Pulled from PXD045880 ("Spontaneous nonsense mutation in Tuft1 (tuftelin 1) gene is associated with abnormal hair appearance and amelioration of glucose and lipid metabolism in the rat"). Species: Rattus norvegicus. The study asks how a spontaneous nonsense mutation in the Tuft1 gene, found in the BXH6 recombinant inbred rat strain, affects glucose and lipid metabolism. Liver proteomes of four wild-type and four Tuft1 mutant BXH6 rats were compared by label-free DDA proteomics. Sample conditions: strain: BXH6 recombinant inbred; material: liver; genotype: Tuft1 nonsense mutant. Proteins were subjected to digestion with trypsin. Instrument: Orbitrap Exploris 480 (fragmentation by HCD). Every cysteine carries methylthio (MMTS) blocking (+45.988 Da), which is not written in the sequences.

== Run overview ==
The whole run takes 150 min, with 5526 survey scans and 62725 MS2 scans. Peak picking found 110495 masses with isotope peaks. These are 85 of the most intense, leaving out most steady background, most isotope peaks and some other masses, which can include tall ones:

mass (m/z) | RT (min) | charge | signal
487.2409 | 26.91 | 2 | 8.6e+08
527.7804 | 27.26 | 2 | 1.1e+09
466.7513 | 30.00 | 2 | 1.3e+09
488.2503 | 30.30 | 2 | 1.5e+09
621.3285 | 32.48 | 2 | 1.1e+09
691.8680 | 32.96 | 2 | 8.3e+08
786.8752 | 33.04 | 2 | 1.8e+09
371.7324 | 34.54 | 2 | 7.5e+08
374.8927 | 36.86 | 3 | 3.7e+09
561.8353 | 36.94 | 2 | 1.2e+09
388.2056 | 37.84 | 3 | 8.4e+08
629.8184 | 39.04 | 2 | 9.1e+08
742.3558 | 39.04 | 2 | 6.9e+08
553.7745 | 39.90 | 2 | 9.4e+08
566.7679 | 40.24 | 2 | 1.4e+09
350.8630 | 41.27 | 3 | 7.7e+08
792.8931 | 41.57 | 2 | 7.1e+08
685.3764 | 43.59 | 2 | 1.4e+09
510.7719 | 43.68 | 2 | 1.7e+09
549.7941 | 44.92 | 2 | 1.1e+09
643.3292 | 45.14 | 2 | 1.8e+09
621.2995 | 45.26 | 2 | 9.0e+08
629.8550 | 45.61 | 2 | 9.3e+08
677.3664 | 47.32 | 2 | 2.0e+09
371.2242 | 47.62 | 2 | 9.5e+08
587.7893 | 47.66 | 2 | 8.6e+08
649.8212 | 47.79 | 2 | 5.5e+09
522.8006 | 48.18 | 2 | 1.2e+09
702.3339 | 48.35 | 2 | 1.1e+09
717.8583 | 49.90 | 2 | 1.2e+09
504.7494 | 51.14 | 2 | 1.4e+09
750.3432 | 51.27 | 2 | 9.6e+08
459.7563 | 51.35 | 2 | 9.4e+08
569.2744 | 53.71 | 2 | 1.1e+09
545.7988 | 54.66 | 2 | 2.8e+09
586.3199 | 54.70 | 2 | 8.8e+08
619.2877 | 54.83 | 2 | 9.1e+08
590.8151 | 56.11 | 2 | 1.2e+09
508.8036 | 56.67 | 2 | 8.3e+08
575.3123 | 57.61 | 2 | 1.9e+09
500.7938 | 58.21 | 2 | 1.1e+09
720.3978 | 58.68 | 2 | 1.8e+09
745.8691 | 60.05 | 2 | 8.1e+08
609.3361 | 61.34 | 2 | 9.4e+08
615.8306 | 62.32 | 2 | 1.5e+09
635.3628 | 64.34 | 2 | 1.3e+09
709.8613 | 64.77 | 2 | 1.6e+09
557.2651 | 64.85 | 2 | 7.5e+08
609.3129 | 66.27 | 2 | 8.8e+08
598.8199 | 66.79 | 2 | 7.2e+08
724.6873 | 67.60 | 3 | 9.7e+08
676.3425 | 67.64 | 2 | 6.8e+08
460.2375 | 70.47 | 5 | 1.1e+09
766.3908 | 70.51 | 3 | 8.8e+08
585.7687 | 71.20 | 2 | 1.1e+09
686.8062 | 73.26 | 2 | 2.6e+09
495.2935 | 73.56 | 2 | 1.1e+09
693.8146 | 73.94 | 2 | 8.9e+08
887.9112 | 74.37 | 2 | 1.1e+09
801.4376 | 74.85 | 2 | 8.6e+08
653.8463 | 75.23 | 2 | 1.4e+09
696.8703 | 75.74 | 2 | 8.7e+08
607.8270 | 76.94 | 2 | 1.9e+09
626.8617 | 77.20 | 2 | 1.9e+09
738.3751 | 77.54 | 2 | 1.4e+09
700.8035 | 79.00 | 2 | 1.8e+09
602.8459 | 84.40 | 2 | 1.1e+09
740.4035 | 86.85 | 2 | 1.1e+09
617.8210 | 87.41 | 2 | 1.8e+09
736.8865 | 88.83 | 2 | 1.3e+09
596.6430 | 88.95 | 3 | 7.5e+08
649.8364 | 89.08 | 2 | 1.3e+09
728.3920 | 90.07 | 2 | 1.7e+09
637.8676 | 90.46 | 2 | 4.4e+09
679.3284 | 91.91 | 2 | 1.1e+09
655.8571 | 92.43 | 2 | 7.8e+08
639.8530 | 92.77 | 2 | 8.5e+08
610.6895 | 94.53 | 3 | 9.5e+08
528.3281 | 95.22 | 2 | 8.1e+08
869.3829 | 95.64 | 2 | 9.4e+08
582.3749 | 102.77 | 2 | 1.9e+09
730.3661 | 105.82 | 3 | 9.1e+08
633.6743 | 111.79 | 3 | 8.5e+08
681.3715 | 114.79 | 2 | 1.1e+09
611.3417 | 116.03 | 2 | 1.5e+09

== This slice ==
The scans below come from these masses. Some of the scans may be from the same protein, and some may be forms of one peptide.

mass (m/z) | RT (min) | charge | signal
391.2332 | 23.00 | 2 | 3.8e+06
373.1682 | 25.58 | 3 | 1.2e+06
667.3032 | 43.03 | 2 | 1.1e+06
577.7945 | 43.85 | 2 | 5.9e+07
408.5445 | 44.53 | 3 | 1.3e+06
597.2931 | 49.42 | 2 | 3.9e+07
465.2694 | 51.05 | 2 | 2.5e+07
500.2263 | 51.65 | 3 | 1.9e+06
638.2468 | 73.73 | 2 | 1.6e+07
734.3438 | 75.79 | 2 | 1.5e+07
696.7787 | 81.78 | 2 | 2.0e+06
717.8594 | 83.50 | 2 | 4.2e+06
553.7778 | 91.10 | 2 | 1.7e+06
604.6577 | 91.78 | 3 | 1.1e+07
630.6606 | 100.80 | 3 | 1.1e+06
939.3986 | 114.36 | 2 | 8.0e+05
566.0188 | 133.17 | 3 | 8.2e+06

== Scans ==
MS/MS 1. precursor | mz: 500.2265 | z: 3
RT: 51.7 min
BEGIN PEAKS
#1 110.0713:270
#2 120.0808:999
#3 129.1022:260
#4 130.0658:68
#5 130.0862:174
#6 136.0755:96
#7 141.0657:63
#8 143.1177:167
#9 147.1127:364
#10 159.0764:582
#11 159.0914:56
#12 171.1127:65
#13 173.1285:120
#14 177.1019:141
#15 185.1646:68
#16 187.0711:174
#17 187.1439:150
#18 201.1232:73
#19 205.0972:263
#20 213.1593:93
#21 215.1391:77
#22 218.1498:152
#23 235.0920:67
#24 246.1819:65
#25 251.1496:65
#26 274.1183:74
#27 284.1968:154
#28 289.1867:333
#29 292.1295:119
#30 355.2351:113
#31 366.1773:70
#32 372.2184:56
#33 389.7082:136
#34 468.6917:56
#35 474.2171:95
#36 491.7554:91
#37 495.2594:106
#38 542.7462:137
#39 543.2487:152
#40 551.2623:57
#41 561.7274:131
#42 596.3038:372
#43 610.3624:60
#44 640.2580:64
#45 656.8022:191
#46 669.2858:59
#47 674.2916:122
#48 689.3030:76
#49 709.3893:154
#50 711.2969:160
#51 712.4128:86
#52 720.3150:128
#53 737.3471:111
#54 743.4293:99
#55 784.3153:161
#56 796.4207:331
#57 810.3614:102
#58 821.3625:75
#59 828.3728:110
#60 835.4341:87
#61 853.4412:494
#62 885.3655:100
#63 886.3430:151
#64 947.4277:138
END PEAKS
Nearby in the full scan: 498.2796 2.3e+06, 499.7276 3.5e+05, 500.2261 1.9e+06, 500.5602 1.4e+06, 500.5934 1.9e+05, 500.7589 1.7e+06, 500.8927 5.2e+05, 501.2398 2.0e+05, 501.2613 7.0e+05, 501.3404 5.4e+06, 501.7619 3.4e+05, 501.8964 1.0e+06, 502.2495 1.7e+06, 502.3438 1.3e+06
Candidate sequences: {"DADLHHVACNMVK": 0.99}
From: Similar to human chromosome 1 open reading frame 50 (C5h1orf50, D4A7G9)
Fragment ions:
147.1127	y1
246.1819	y2
640.2580	y5
711.2969	y6
810.3614	y7
947.4277	y8
474.2171	y8^2+
542.7462	y9^2+
656.8022	y11^2+
187.0711	b2
689.3030	b6
561.7274	b10^2+
129.1022	y1-H2O
130.0862	y1-NH3
159.0764	a2
366.1773	internal DLH
110.0713	imm. H
543.2487	y9^2+ isotope

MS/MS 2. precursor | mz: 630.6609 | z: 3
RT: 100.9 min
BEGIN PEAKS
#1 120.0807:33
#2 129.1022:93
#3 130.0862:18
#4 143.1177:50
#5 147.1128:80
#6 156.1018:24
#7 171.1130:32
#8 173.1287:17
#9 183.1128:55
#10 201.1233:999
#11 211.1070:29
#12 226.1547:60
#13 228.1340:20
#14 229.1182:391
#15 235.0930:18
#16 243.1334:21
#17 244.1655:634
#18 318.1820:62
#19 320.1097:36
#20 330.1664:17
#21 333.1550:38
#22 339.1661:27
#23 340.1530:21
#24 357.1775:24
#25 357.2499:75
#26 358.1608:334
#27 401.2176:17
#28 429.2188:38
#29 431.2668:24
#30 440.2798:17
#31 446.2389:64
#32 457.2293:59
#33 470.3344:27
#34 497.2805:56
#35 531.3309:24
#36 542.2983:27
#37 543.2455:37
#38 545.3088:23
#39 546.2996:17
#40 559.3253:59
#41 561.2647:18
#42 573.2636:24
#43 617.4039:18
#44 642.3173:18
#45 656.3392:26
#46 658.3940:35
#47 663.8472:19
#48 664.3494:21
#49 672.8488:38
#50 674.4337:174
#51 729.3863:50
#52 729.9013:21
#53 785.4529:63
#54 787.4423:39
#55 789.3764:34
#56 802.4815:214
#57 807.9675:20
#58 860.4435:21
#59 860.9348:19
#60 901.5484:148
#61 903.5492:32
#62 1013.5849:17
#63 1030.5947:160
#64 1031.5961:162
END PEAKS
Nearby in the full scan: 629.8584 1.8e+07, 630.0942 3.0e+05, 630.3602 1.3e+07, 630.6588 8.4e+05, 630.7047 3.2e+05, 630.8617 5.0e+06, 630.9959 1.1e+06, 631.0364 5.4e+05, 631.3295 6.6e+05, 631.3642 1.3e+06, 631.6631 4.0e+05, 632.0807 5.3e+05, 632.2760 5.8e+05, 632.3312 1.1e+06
Candidate sequences: {"GLCLLEQIDSFKPPQR": 0.90}
From: HBS1-like protein (Hbs1l, Q6AXM7)
Fragment ions:
497.2805	y4
672.8488	y11^2+
729.3863	y12^2+
860.4435	y14^2+
171.1130	b2
320.1097	b3
663.8472	y11-H2O^2+
143.1177	a2
120.0807	imm. F
664.3494	y11-H2O^2+ isotope
Likely interfering peptide: DIEVQGFLIPK (2+, m/z 629.86): y1 147.1128, b2 229.1182, y2 244.1655, y3 357.2499, b3 358.1608, b4 457.2293, y4 470.3344, y5 617.4039, b7 789.3764, y7 802.4815, y8 901.5484, y9 1030.5947

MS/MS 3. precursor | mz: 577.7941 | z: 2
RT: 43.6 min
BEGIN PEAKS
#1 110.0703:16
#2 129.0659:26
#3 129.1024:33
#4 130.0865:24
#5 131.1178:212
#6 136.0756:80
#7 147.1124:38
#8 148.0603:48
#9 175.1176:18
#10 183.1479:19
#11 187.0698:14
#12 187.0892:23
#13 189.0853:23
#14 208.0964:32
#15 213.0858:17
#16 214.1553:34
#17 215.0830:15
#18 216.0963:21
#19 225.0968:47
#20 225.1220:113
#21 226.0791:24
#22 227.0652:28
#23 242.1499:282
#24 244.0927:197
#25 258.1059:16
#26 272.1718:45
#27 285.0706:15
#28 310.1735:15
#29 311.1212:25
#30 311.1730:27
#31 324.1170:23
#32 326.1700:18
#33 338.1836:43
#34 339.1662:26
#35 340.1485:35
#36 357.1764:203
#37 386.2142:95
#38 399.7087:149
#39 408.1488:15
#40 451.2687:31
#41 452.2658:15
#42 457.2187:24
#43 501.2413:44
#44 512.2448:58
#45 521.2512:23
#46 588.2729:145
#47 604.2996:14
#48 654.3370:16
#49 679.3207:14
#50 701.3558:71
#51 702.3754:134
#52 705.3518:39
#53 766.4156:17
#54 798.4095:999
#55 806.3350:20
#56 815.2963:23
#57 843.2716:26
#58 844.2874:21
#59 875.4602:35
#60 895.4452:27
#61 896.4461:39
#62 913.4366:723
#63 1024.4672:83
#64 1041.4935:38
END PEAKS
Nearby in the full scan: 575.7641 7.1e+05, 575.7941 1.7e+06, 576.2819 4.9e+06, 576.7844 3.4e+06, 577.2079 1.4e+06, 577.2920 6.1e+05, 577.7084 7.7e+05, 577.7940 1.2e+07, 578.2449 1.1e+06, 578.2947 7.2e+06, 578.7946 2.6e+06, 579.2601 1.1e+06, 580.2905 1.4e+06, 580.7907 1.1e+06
Candidate sequences: {"IQDPLSDNPR": 0.99}
From: Serum paraoxonase/lactonase 3 (Pon3, Q68FP2)
Fragment ions:
175.1176	y1
272.1718	y2
386.2142	y3
501.2413	y4
588.2729	y5
701.3558	y6
798.4095	y7
399.7087	y7^2+
913.4366	y8
457.2187	y8^2+
1041.4935	y9
521.2512	y9^2+
242.1499	b2
357.1764	b3
1024.4672	y9-NH3
512.2448	y9-H2O^2+
225.1220	b2-NH3
339.1662	b3-H2O
340.1485	b3-NH3
214.1553	a2
213.0858	internal DP
216.0963	internal QD-CO
244.0927	internal QD
326.1700	internal DPL

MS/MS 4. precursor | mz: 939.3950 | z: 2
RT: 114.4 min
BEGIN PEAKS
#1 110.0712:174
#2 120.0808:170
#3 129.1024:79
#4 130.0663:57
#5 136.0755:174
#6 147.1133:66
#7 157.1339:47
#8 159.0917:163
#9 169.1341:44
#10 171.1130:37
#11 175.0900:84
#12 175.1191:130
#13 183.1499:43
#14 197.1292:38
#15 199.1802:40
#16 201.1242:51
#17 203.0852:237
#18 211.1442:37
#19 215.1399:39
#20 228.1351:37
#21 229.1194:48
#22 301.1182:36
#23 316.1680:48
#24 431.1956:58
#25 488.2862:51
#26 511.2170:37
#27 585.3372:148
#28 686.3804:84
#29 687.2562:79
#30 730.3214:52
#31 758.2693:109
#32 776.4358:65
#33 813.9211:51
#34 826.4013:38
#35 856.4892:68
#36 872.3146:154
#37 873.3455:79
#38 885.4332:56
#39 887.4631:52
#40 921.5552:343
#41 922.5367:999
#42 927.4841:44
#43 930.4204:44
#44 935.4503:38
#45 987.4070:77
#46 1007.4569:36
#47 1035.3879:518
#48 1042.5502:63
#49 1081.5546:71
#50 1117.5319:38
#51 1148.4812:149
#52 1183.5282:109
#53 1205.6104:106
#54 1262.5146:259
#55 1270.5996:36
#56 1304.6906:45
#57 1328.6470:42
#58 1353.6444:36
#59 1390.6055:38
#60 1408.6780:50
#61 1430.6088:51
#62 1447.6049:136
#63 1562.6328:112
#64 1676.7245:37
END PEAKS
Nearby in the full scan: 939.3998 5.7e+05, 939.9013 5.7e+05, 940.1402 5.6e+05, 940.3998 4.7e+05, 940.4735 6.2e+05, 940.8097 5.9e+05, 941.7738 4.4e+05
Candidate sequences: {"MALDGQNIYNACCTLR": 0.99}
From: Polypyrimidine tract-binding protein 3 (Ptbp3, Q9Z118)
Fragment ions:
175.1191	y1
687.2562	y5
758.2693	y6
872.3146	y7
1035.3879	y8
1148.4812	y9
1262.5146	y10
1447.6049	y12
1562.6328	y13
203.0852	b2
316.1680	b3
431.1956	b4
730.3214	b7
175.0900	a2
136.0755	imm. Y

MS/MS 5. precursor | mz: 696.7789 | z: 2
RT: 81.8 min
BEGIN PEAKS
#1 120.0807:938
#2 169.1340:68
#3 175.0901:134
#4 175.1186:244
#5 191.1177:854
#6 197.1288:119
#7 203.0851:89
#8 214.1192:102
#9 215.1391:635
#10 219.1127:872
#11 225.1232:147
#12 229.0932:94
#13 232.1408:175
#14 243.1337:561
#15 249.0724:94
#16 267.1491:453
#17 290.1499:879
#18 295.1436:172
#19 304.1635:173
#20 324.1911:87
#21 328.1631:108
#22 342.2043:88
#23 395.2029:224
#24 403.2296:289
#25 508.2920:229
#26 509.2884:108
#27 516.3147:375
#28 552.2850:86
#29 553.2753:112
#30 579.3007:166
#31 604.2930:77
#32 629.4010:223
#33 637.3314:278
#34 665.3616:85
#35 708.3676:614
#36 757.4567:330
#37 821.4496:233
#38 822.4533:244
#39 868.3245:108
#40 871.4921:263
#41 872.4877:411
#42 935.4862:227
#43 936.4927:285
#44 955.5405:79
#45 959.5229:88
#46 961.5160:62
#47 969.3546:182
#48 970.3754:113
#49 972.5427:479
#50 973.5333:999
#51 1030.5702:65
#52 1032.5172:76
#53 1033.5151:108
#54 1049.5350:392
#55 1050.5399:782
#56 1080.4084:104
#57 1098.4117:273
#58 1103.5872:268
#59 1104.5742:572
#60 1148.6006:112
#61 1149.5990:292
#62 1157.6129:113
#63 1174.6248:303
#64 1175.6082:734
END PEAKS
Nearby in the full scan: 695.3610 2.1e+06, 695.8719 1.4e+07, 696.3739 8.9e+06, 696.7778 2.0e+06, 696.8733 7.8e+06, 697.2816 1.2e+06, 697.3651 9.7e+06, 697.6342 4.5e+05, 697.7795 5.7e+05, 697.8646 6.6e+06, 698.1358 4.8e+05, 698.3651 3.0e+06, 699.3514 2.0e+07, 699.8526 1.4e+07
Candidate sequences: {"FFETCDLDNDK": 0.90}
From: SPARC (Sparc, P16975)
Fragment ions:
604.2930	y5
868.3245	y7
969.3546	y8
1098.4117	y9
295.1436	b2
1080.4084	y9-H2O
267.1491	a2
120.0807	imm. F
Likely interfering peptide: ELVNNLAEIYGR (2+, m/z 695.87): y1 175.1186, y2 232.1408, b2 243.1337, b3 342.2043, y3 395.2029, y5 637.3314, y6 708.3676, y7 821.4496, y9 1049.5350, y10 1148.6006

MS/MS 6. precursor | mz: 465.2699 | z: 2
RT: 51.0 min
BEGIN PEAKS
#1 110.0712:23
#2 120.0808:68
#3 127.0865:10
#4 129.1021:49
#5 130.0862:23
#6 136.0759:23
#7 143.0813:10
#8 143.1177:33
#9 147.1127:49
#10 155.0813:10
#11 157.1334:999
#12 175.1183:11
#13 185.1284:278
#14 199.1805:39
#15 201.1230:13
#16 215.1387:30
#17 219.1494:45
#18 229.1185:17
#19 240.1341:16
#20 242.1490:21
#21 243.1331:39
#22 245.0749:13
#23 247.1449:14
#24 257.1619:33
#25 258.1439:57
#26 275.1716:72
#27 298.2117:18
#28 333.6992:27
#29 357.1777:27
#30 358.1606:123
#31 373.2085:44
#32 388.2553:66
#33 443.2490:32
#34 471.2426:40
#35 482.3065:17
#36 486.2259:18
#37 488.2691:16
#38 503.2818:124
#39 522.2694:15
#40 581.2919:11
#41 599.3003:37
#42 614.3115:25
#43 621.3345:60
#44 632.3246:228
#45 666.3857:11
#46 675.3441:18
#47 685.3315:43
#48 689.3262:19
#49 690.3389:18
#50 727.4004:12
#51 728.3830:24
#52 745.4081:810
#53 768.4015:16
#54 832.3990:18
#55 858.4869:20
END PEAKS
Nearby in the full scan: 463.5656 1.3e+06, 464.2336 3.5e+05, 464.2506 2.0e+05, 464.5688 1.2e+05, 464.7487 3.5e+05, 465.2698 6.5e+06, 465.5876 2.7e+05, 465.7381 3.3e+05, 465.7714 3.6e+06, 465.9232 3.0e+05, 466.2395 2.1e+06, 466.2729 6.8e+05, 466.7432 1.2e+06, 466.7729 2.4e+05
Candidate sequences: {"AILEDLQK": 0.99}
From: Long-chain-fatty-acid--CoA ligase 5 (Acsl5, O88813)
Fragment ions:
147.1127	y1
275.1716	y2
388.2553	y3
503.2818	y4
632.3246	y5
745.4081	y6
373.2085	y6^2+
858.4869	y7
185.1284	b2
298.2117	b3
129.1021	y1-H2O
130.0862	y1-NH3
257.1619	y2-H2O
258.1439	y2-NH3
614.3115	y5-H2O
727.4004	y6-H2O
728.3830	y6-NH3
157.1334	a2
201.1230	internal DL-CO
215.1387	internal LE-CO
229.1185	internal DL
242.1490	internal LQ
243.1331	internal LE
245.0749	internal ED
357.1777	internal DLQ
358.1606	internal LED
471.2426	internal ILED

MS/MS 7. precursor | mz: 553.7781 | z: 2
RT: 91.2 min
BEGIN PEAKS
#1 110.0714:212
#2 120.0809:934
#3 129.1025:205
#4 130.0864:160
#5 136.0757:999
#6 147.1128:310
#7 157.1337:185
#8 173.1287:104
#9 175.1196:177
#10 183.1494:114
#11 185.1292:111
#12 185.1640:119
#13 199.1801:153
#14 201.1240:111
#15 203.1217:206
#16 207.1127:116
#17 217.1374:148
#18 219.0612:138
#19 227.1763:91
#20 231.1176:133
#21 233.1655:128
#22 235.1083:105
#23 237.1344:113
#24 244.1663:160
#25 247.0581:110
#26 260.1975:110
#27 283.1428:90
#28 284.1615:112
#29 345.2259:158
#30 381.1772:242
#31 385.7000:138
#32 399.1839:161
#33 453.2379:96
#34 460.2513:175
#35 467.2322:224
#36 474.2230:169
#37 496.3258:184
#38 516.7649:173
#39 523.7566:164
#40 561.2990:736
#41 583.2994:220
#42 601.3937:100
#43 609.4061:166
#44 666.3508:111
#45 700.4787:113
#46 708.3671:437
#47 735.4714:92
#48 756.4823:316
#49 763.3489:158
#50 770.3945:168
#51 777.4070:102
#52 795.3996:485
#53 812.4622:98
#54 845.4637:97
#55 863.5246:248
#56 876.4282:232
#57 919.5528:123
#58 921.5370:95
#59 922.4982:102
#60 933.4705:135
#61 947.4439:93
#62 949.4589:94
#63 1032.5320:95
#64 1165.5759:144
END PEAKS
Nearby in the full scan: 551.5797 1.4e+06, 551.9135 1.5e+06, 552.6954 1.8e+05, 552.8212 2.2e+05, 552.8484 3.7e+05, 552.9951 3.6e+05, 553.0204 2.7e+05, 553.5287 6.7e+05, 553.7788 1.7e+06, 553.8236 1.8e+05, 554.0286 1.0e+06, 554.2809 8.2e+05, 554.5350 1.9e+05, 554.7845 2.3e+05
Candidate sequences: {"[-17.0265]-QSISFTDGLR": 0.99}
From: FERM, ARHGEF and pleckstrin domain-containing protein 2 (Farp2, D3ZFK8)
Fragment ions:
175.1196	y1
345.2259	y3
460.2513	y4
561.2990	y5
708.3671	y6
795.3996	y7
399.1839	b4
381.1772	b4-H2O
284.1615	a3
120.0809	imm. F

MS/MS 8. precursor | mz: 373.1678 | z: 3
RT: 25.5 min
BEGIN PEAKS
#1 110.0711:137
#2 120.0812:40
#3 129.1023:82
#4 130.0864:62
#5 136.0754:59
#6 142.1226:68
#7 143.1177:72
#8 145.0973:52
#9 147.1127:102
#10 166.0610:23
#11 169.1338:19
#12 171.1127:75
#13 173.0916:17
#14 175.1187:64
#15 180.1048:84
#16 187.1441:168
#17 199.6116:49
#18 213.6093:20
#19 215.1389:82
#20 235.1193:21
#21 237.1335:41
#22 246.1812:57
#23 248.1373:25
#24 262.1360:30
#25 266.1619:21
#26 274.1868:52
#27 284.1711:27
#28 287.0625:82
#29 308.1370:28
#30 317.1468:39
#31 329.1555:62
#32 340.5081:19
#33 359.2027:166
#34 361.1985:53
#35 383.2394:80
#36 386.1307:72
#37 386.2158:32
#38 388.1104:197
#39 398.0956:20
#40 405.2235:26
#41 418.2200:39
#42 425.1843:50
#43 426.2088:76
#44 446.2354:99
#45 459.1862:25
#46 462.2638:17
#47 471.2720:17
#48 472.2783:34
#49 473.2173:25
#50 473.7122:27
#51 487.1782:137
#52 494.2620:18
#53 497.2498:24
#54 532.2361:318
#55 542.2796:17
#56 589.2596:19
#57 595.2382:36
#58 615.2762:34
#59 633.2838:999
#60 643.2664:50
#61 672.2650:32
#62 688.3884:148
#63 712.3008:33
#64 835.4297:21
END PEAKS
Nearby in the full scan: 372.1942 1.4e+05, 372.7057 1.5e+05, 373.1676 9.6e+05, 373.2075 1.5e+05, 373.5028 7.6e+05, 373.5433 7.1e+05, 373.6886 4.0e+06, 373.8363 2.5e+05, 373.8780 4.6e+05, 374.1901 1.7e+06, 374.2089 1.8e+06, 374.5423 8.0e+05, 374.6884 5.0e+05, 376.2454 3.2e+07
Candidate sequences: {"GDRPPCSPSR": 0.90}
From: Polypyrimidine tract-binding protein 3 (Ptbp3, Q9Z118)
Fragment ions:
175.1187	y1
359.2027	y3
180.1048	y3^2+
446.2354	y4
595.2382	y5
473.2173	y8^2+
329.1555	b3
426.2088	b4
213.6093	b4^2+
262.1360	b5^2+
672.2650	b6

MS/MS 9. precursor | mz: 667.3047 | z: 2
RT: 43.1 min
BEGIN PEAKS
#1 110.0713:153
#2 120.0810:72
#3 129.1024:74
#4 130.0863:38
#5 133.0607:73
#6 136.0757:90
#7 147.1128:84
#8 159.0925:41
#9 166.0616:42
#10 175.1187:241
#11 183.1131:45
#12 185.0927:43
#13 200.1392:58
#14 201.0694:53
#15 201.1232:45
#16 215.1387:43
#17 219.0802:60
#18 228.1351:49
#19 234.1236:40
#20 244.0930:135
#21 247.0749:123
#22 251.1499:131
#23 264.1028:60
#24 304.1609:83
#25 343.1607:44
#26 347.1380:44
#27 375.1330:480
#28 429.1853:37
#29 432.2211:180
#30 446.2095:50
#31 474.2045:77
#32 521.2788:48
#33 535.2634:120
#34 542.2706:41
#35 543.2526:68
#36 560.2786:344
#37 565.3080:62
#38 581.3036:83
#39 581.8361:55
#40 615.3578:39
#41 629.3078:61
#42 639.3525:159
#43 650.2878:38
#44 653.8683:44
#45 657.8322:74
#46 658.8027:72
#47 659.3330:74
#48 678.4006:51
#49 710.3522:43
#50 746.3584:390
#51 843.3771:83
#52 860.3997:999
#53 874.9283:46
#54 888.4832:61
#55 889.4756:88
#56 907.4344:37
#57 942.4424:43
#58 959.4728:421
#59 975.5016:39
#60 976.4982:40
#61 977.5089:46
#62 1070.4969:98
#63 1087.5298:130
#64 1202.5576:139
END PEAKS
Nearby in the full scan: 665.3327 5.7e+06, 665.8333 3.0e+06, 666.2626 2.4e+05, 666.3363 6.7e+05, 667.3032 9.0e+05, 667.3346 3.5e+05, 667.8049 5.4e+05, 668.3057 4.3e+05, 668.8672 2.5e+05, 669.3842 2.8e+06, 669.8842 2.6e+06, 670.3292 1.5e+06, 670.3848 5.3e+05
Candidate sequences: {"MDQVNWQQER": 0.99}
From: HBS1-like protein (Hbs1l, Q6AXM7)
Fragment ions:
175.1187	y1
304.1609	y2
432.2211	y3
560.2786	y4
746.3584	y5
860.3997	y6
959.4728	y7
1087.5298	y8
1202.5576	y9
247.0749	b2
375.1330	b3
474.2045	b4
542.2706	y4-H2O
543.2526	y4-NH3
843.3771	y6-NH3
942.4424	y7-NH3
1070.4969	y8-NH3
535.2634	y8-H2O^2+
219.0802	a2
347.1380	a3
446.2095	a4
200.1392	internal QV-CO
228.1351	internal QV
244.0930	internal DQ
343.1607	internal DQV
429.1853	internal NWQ
159.0925	imm. W

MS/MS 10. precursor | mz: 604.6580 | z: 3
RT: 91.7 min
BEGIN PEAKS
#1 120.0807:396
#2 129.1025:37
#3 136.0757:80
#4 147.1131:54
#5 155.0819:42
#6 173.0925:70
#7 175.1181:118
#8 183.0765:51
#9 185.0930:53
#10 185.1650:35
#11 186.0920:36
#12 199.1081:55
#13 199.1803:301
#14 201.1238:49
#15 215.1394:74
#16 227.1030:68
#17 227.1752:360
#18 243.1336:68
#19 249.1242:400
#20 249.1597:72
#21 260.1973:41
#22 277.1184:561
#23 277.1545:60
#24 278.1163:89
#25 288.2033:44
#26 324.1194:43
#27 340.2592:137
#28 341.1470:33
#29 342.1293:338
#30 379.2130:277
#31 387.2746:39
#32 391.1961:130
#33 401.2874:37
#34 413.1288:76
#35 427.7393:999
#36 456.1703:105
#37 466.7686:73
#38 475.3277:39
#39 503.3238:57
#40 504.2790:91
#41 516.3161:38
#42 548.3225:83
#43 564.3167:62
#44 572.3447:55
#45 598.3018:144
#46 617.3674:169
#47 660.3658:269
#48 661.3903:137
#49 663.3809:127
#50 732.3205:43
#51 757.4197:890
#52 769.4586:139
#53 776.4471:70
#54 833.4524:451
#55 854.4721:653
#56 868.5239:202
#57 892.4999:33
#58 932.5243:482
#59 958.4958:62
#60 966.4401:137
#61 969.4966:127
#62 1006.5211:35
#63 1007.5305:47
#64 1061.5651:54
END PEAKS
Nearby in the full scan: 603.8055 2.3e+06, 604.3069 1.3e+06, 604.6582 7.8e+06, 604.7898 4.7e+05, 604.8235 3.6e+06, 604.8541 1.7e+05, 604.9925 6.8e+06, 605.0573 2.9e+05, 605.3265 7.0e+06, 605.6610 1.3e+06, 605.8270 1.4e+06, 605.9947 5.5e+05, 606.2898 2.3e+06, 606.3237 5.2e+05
Candidate sequences: {"LLIYNPEDPPGSEVLR": 0.99}
From: Serum paraoxonase/lactonase 3 (Pon3, Q68FP2)
Fragment ions:
175.1181	y1
288.2033	y2
387.2746	y3
516.3161	y4
660.3658	y6
757.4197	y7
379.2130	y7^2+
854.4721	y8
427.7393	y8^2+
969.4966	y9
598.3018	y11^2+
227.1752	b2
340.2592	b3
503.3238	b4
617.3674	b5
958.4958	b8
199.1803	a2
475.3277	a4
155.0819	internal PG
199.1081	internal PE-CO
227.1030	internal PE
249.1597	internal IY-CO
277.1545	internal IY
324.1194	internal PED-H2O
341.1470	internal NPE
342.1293	internal PED
391.1961	internal IYN
456.1703	internal NPED
504.2790	internal LIYN
136.0757	imm. Y
Likely interfering peptide: FEVGDIM[+15.9949]LIR (2+, m/z 604.82): b2 277.1184, y3 401.2874, y4 548.3225, y7 833.4524, y8 932.5243, y9 1061.5651

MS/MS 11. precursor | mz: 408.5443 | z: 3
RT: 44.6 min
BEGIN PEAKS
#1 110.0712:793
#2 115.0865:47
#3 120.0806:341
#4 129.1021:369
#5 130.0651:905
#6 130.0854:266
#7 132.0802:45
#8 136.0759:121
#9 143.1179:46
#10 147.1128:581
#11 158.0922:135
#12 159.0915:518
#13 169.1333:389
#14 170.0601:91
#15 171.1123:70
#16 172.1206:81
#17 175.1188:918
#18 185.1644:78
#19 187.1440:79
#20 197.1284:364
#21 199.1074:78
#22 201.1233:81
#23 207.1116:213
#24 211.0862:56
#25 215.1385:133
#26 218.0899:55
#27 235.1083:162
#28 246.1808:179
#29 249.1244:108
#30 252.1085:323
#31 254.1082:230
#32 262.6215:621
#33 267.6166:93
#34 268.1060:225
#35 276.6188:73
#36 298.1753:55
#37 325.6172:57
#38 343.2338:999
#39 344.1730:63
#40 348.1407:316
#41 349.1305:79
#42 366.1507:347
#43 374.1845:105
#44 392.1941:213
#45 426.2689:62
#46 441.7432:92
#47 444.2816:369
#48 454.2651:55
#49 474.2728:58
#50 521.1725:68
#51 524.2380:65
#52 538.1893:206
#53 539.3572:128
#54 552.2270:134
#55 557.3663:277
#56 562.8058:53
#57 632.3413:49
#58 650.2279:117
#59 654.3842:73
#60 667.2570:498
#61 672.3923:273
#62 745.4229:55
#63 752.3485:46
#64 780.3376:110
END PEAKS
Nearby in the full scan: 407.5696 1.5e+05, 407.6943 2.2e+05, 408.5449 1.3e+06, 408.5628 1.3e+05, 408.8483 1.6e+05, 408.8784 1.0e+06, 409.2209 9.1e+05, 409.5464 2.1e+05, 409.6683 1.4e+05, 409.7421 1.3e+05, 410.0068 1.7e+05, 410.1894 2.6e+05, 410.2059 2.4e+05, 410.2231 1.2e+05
Candidate sequences: {"HNNWDLTPVK": 0.99}
From: Serum paraoxonase/lactonase 3 (Pon3, Q68FP2)
Fragment ions:
147.1128	y1
246.1808	y2
343.2338	y3
172.1206	y3^2+
444.2816	y4
557.3663	y5
672.3923	y6
252.1085	b2
366.1507	b3
552.2270	b4
276.6188	b4^2+
667.2570	b5
780.3376	b6
129.1021	y1-H2O
130.0854	y1-NH3
426.2689	y4-H2O
539.3572	y5-H2O
654.3842	y6-H2O
348.1407	b3-H2O
267.6166	b4-H2O^2+
268.1060	b4-NH3^2+
650.2279	b5-NH3
325.6172	b5-NH3^2+
524.2380	a4
752.3485	a6
169.1333	internal PV-CO
171.1123	internal TP-CO
187.1440	internal LT-CO
197.1284	internal PV
199.1074	internal TP
215.1385	internal LT
298.1753	internal TPV
110.0712	imm. H
159.0915	imm. W

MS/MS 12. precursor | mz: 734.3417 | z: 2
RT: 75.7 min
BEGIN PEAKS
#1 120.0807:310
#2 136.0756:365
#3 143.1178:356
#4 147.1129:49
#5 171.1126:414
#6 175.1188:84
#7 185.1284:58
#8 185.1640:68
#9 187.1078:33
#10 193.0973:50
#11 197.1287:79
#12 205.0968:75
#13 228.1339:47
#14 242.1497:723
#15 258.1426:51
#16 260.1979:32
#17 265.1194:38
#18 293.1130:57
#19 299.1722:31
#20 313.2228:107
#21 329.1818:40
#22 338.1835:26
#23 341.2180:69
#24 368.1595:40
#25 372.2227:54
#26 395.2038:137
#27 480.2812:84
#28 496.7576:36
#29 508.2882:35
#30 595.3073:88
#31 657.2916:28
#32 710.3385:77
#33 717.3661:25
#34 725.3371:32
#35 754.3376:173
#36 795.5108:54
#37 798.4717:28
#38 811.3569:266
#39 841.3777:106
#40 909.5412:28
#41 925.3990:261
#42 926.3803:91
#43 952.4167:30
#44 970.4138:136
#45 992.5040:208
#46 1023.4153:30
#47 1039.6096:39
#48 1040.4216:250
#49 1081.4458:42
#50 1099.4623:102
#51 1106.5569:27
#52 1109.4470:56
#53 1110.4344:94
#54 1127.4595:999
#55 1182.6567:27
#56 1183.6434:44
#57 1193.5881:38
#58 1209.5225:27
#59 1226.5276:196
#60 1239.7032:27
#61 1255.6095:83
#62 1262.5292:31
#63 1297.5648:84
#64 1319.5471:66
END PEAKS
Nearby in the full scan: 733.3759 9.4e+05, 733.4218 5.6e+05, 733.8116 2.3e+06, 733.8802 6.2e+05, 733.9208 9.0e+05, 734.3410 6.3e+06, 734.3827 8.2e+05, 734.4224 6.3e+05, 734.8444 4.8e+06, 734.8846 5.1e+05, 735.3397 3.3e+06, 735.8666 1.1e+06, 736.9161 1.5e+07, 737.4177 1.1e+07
Candidate sequences: {"GLAVSDNGPCLGYR": 0.99}
From: Long-chain-fatty-acid--CoA ligase 5 (Acsl5, O88813)
Fragment ions:
175.1188	y1
338.1835	y2
395.2038	y3
508.2882	y4
754.3376	y6
811.3569	y7
925.3990	y8
1040.4216	y9
1127.4595	y10
1226.5276	y11
1297.5648	y12
171.1126	b2
242.1497	b3
341.2180	b4
1109.4470	y10-H2O
1110.4344	y10-NH3
143.1178	a2
313.2228	a4
725.3371	precursor-H2O^2+
185.1284	internal LA
187.1078	internal VS
258.1426	internal AVS
136.0756	imm. Y
Likely interfering peptide: INAEIQALELPQK (2+, m/z 733.92): y1 147.1129, b2 228.1339, b3 299.1722, y3 372.2227, y7 798.4717, y9 1039.6096

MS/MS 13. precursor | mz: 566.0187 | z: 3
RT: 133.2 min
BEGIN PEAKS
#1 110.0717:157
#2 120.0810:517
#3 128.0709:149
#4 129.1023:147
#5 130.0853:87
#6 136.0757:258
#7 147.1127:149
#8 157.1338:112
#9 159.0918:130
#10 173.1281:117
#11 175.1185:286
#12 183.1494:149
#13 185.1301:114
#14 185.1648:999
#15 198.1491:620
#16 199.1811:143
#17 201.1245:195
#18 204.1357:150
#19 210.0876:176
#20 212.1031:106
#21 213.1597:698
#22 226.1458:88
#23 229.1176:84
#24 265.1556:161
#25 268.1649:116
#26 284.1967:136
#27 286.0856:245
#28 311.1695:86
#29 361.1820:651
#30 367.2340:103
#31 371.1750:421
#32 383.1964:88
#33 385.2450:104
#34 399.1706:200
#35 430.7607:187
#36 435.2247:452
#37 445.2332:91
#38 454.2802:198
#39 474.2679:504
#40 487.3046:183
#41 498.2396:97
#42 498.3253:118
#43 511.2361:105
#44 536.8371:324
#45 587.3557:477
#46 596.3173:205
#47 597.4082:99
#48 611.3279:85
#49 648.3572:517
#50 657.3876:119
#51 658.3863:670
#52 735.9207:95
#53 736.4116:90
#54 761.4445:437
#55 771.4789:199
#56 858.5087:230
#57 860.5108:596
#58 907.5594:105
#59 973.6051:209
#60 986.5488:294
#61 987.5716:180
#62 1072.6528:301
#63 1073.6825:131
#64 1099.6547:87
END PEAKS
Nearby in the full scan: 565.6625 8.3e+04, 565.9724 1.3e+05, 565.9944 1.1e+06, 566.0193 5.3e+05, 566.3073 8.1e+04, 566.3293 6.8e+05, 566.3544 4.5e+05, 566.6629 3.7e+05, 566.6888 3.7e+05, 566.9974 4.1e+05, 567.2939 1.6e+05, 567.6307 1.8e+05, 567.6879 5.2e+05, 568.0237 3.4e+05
Candidate sequences: {"LVALTVLGASLALLGER": 0.95}
From: Serum paraoxonase/lactonase 3 (Pon3, Q68FP2)
Fragment ions:
175.1185	y1
361.1820	y3
474.2679	y4
587.3557	y5
658.3863	y6
771.4789	y7
858.5087	y8
986.5488	y10
1099.6547	y11
213.1597	b2
284.1967	b3
498.3253	b5
597.4082	b6
907.5594	b10-H2O
185.1648	a2
385.2450	internal VALT

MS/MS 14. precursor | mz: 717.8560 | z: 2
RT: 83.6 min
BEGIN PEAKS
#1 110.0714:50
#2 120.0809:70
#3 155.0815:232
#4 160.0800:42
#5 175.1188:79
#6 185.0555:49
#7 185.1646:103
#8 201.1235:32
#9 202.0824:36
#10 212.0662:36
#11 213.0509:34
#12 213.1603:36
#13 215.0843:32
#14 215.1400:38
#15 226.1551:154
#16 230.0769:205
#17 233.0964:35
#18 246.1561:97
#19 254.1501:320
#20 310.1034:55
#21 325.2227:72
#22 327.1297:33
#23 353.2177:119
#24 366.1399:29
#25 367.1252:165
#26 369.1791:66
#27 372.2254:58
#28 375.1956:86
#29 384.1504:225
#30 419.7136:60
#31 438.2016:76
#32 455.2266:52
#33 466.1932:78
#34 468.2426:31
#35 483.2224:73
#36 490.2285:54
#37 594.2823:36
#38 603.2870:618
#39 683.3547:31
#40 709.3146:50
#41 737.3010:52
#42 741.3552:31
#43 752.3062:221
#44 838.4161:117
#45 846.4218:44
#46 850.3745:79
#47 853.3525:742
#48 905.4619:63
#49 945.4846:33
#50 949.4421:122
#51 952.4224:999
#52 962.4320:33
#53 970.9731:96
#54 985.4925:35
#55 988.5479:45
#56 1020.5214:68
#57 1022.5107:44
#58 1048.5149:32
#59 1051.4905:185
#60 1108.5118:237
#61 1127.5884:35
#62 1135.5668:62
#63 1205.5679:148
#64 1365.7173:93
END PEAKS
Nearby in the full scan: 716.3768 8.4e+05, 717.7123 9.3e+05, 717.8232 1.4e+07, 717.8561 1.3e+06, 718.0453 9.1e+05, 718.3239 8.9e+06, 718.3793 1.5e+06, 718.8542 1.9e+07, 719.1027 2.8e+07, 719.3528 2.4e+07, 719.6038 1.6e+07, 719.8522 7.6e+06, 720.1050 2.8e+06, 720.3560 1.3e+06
Candidate sequences: {"ADISVVICDTPQK": 0.90}
From: Long-chain-fatty-acid--CoA ligase 5 (Acsl5, O88813)
Fragment ions:
372.2254	y3
737.3010	y6
850.3745	y7
949.4421	y8
1048.5149	y9
1135.5668	y10
962.4320	b9
369.1791	b4-H2O
468.2426	b5-H2O

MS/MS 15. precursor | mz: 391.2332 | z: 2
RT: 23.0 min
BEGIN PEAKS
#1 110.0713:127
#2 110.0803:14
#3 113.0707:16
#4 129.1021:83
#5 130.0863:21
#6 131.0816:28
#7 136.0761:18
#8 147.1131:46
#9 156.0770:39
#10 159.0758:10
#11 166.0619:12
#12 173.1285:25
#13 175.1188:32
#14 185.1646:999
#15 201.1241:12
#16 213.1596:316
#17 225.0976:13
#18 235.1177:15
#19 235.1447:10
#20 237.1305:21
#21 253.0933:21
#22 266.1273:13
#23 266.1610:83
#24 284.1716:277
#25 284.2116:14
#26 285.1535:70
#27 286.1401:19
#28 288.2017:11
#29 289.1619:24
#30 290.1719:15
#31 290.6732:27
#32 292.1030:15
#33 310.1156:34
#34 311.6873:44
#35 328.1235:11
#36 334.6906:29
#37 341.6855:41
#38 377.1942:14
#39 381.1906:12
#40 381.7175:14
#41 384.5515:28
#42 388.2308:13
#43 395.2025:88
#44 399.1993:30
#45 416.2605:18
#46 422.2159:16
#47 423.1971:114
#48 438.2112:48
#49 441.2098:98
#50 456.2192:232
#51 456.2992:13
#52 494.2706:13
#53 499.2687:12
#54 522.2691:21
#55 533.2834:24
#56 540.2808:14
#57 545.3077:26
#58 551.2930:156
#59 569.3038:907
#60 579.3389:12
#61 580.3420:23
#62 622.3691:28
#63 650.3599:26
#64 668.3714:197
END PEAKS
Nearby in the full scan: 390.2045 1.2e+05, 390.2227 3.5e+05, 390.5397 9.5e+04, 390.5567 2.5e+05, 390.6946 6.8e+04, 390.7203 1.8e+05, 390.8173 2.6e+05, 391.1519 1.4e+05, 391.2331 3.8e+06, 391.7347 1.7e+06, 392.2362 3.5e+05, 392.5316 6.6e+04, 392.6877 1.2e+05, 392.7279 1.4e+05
Candidate sequences: {"LVIGDHK": 0.99}
From: Small acidic protein (C1h11orf58, A6I8D2)
Fragment ions:
147.1131	y1
284.1716	y2
399.1993	y3
456.2192	y4
569.3038	y5
285.1535	y5^2+
668.3714	y6
334.6906	y6^2+
213.1596	b2
129.1021	y1-H2O
130.0863	y1-NH3
266.1610	y2-H2O
381.1906	y3-H2O
438.2112	y4-H2O
551.2930	y5-H2O
650.3599	y6-H2O
185.1646	a2
225.0976	internal DH-CO
253.0933	internal DH
286.1401	internal IGD
310.1156	internal GDH
423.1971	internal IGDH
110.0713	imm. H

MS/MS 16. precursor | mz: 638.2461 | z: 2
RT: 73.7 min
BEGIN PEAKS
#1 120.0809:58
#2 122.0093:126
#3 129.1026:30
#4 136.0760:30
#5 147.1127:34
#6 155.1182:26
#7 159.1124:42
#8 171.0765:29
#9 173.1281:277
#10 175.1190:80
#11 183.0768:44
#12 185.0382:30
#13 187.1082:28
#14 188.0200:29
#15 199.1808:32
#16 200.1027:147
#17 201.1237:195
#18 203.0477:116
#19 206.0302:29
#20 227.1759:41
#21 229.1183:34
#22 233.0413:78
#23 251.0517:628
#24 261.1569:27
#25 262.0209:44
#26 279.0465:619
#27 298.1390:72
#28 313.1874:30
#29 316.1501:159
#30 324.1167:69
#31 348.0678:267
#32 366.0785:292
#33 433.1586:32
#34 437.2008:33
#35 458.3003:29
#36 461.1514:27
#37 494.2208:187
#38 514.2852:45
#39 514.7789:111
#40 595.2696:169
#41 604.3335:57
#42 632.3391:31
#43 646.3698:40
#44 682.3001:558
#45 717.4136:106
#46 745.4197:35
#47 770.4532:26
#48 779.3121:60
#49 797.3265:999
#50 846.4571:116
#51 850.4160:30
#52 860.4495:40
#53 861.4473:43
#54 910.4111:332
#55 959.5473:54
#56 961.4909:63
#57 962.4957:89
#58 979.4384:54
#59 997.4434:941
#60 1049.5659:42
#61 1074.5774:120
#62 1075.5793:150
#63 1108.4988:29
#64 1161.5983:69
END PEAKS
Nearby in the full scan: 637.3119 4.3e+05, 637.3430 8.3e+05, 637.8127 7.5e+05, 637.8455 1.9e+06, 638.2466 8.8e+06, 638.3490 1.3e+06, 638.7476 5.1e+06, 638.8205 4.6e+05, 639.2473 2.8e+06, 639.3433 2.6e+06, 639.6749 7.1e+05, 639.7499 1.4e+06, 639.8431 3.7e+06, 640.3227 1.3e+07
Candidate sequences: {"CESLDSTGLCR": 0.99}
From: Urinary protein 1 (P81827)
Fragment ions:
175.1190	y1
324.1167	y2
437.2008	y3
494.2208	y4
595.2696	y5
298.1390	y5^2+
682.3001	y6
797.3265	y7
910.4111	y8
997.4434	y9
279.0465	b2
366.0785	b3
779.3121	y7-H2O
979.4384	y9-H2O
348.0678	b3-H2O
461.1514	b4-H2O
122.0093	a1
251.0517	a2
173.1281	internal SL-CO
201.1237	internal SL
229.1183	internal LD
316.1501	internal SLD
Likely interfering peptide: AQLTDLLSEQR (2+, m/z 637.34): b2 200.1027, b3 313.1874, y5 632.3391, y6 745.4197, y7 860.4495, y8 961.4909, y9 1074.5774

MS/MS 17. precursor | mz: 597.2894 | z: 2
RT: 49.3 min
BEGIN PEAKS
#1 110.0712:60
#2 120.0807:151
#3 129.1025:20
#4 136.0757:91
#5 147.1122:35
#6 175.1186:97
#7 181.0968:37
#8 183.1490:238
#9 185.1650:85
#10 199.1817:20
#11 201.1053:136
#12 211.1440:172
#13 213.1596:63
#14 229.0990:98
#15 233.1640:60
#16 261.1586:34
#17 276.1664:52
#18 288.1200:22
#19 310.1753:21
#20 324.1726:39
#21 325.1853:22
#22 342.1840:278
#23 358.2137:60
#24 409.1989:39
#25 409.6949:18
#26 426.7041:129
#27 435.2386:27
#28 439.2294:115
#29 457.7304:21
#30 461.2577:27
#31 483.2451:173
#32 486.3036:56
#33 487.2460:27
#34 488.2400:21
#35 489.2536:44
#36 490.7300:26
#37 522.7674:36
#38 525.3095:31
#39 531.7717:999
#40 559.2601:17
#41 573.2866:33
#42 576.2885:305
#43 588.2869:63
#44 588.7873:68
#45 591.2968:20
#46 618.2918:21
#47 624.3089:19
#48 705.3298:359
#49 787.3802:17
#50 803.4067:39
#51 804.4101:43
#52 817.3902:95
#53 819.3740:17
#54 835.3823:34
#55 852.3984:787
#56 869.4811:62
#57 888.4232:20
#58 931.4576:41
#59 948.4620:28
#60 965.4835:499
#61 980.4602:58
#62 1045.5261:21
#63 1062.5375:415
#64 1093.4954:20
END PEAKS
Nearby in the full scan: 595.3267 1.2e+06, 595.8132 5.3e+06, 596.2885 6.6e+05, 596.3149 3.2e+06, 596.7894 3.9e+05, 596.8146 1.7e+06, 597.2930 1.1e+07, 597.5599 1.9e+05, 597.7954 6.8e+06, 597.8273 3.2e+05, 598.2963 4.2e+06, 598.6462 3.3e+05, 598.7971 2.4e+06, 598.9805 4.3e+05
Candidate sequences: {"MPLFEHYTR": 0.90}
From: Cytosol aminopeptidase (Lap3, Q68FS4)
Fragment ions:
175.1186	y1
276.1664	y2
439.2294	y3
576.2885	y4
705.3298	y5
852.3984	y6
426.7041	y6^2+
965.4835	y7
483.2451	y7^2+
1062.5375	y8
531.7717	y8^2+
229.0990	b2
342.1840	b3
489.2536	b4
618.2918	b5
559.2601	y4-NH3
948.4620	y7-NH3
522.7674	y8-H2O^2+
324.1726	b3-H2O
201.1053	a2
461.2577	a4
588.2869	precursor-H2O^2+
183.1490	internal PL-CO
211.1440	internal PL
233.1640	internal LF-CO
261.1586	internal LF
358.2137	internal PLF
624.3089	internal PLFEH
787.3802	internal PLFEHY
110.0712	imm. H
120.0807	imm. F
136.0757	imm. Y
588.7873	precursor-H2O^2+ isotope

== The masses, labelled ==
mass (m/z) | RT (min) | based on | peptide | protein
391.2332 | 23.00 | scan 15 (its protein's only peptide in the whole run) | LVIGDHK | C1h11orf58 (rests on one peptide)
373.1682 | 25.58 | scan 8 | GDRPPCSPSR | Ptbp3
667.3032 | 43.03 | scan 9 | MDQVNWQQER | Hbs1l
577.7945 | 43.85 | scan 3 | IQDPLSDNPR | Pon3
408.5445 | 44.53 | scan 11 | HNNWDLTPVK | Pon3
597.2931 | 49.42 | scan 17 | MPLFEHYTR | Lap3
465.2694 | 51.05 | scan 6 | AILEDLQK | Acsl5
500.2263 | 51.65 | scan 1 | DADLHHVACNMVK | C5h1orf50
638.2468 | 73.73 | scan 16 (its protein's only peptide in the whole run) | CESLDSTGLCR | Urinary protein 1 (P81827) (rests on one peptide)
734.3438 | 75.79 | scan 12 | GLAVSDNGPCLGYR | Acsl5
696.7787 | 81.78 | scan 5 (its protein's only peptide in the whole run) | FFETCDLDNDK | Sparc (rests on one peptide)
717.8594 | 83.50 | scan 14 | ADISVVICDTPQK | Acsl5
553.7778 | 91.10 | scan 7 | [-17.0265]-QSISFTDGLR | Farp2
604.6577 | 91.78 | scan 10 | LLIYNPEDPPGSEVLR | Pon3
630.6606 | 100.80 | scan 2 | GLCLLEQIDSFKPPQR | Hbs1l
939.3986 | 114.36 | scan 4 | MALDGQNIYNACCTLR | Ptbp3
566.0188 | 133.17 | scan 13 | LVALTVLGASLALLGER | Pon3

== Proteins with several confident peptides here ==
- Scans 2 and 9: 2 peptides of HBS1-like protein (Hbs1l, Q6AXM7). These scans cover residues 403-412 and 462-477 of its 679 residues.
- Scans 3, 10, 11 and 13: 4 peptides of Serum paraoxonase/lactonase 3 (Pon3, Q68FP2). These scans cover residues 4-20, 250-259 and 290-315 of its 354 residues.
- Scans 4 and 8: 2 peptides of Polypyrimidine tract-binding protein 3 (Ptbp3, Q9Z118). These scans cover residues 21-30 and 208-223 of its 523 residues.
- Scans 6, 12 and 14: 3 peptides of Long-chain-fatty-acid--CoA ligase 5 (Acsl5, O88813). These scans cover residues 84-97, 178-190 and 618-625 of its 683 residues.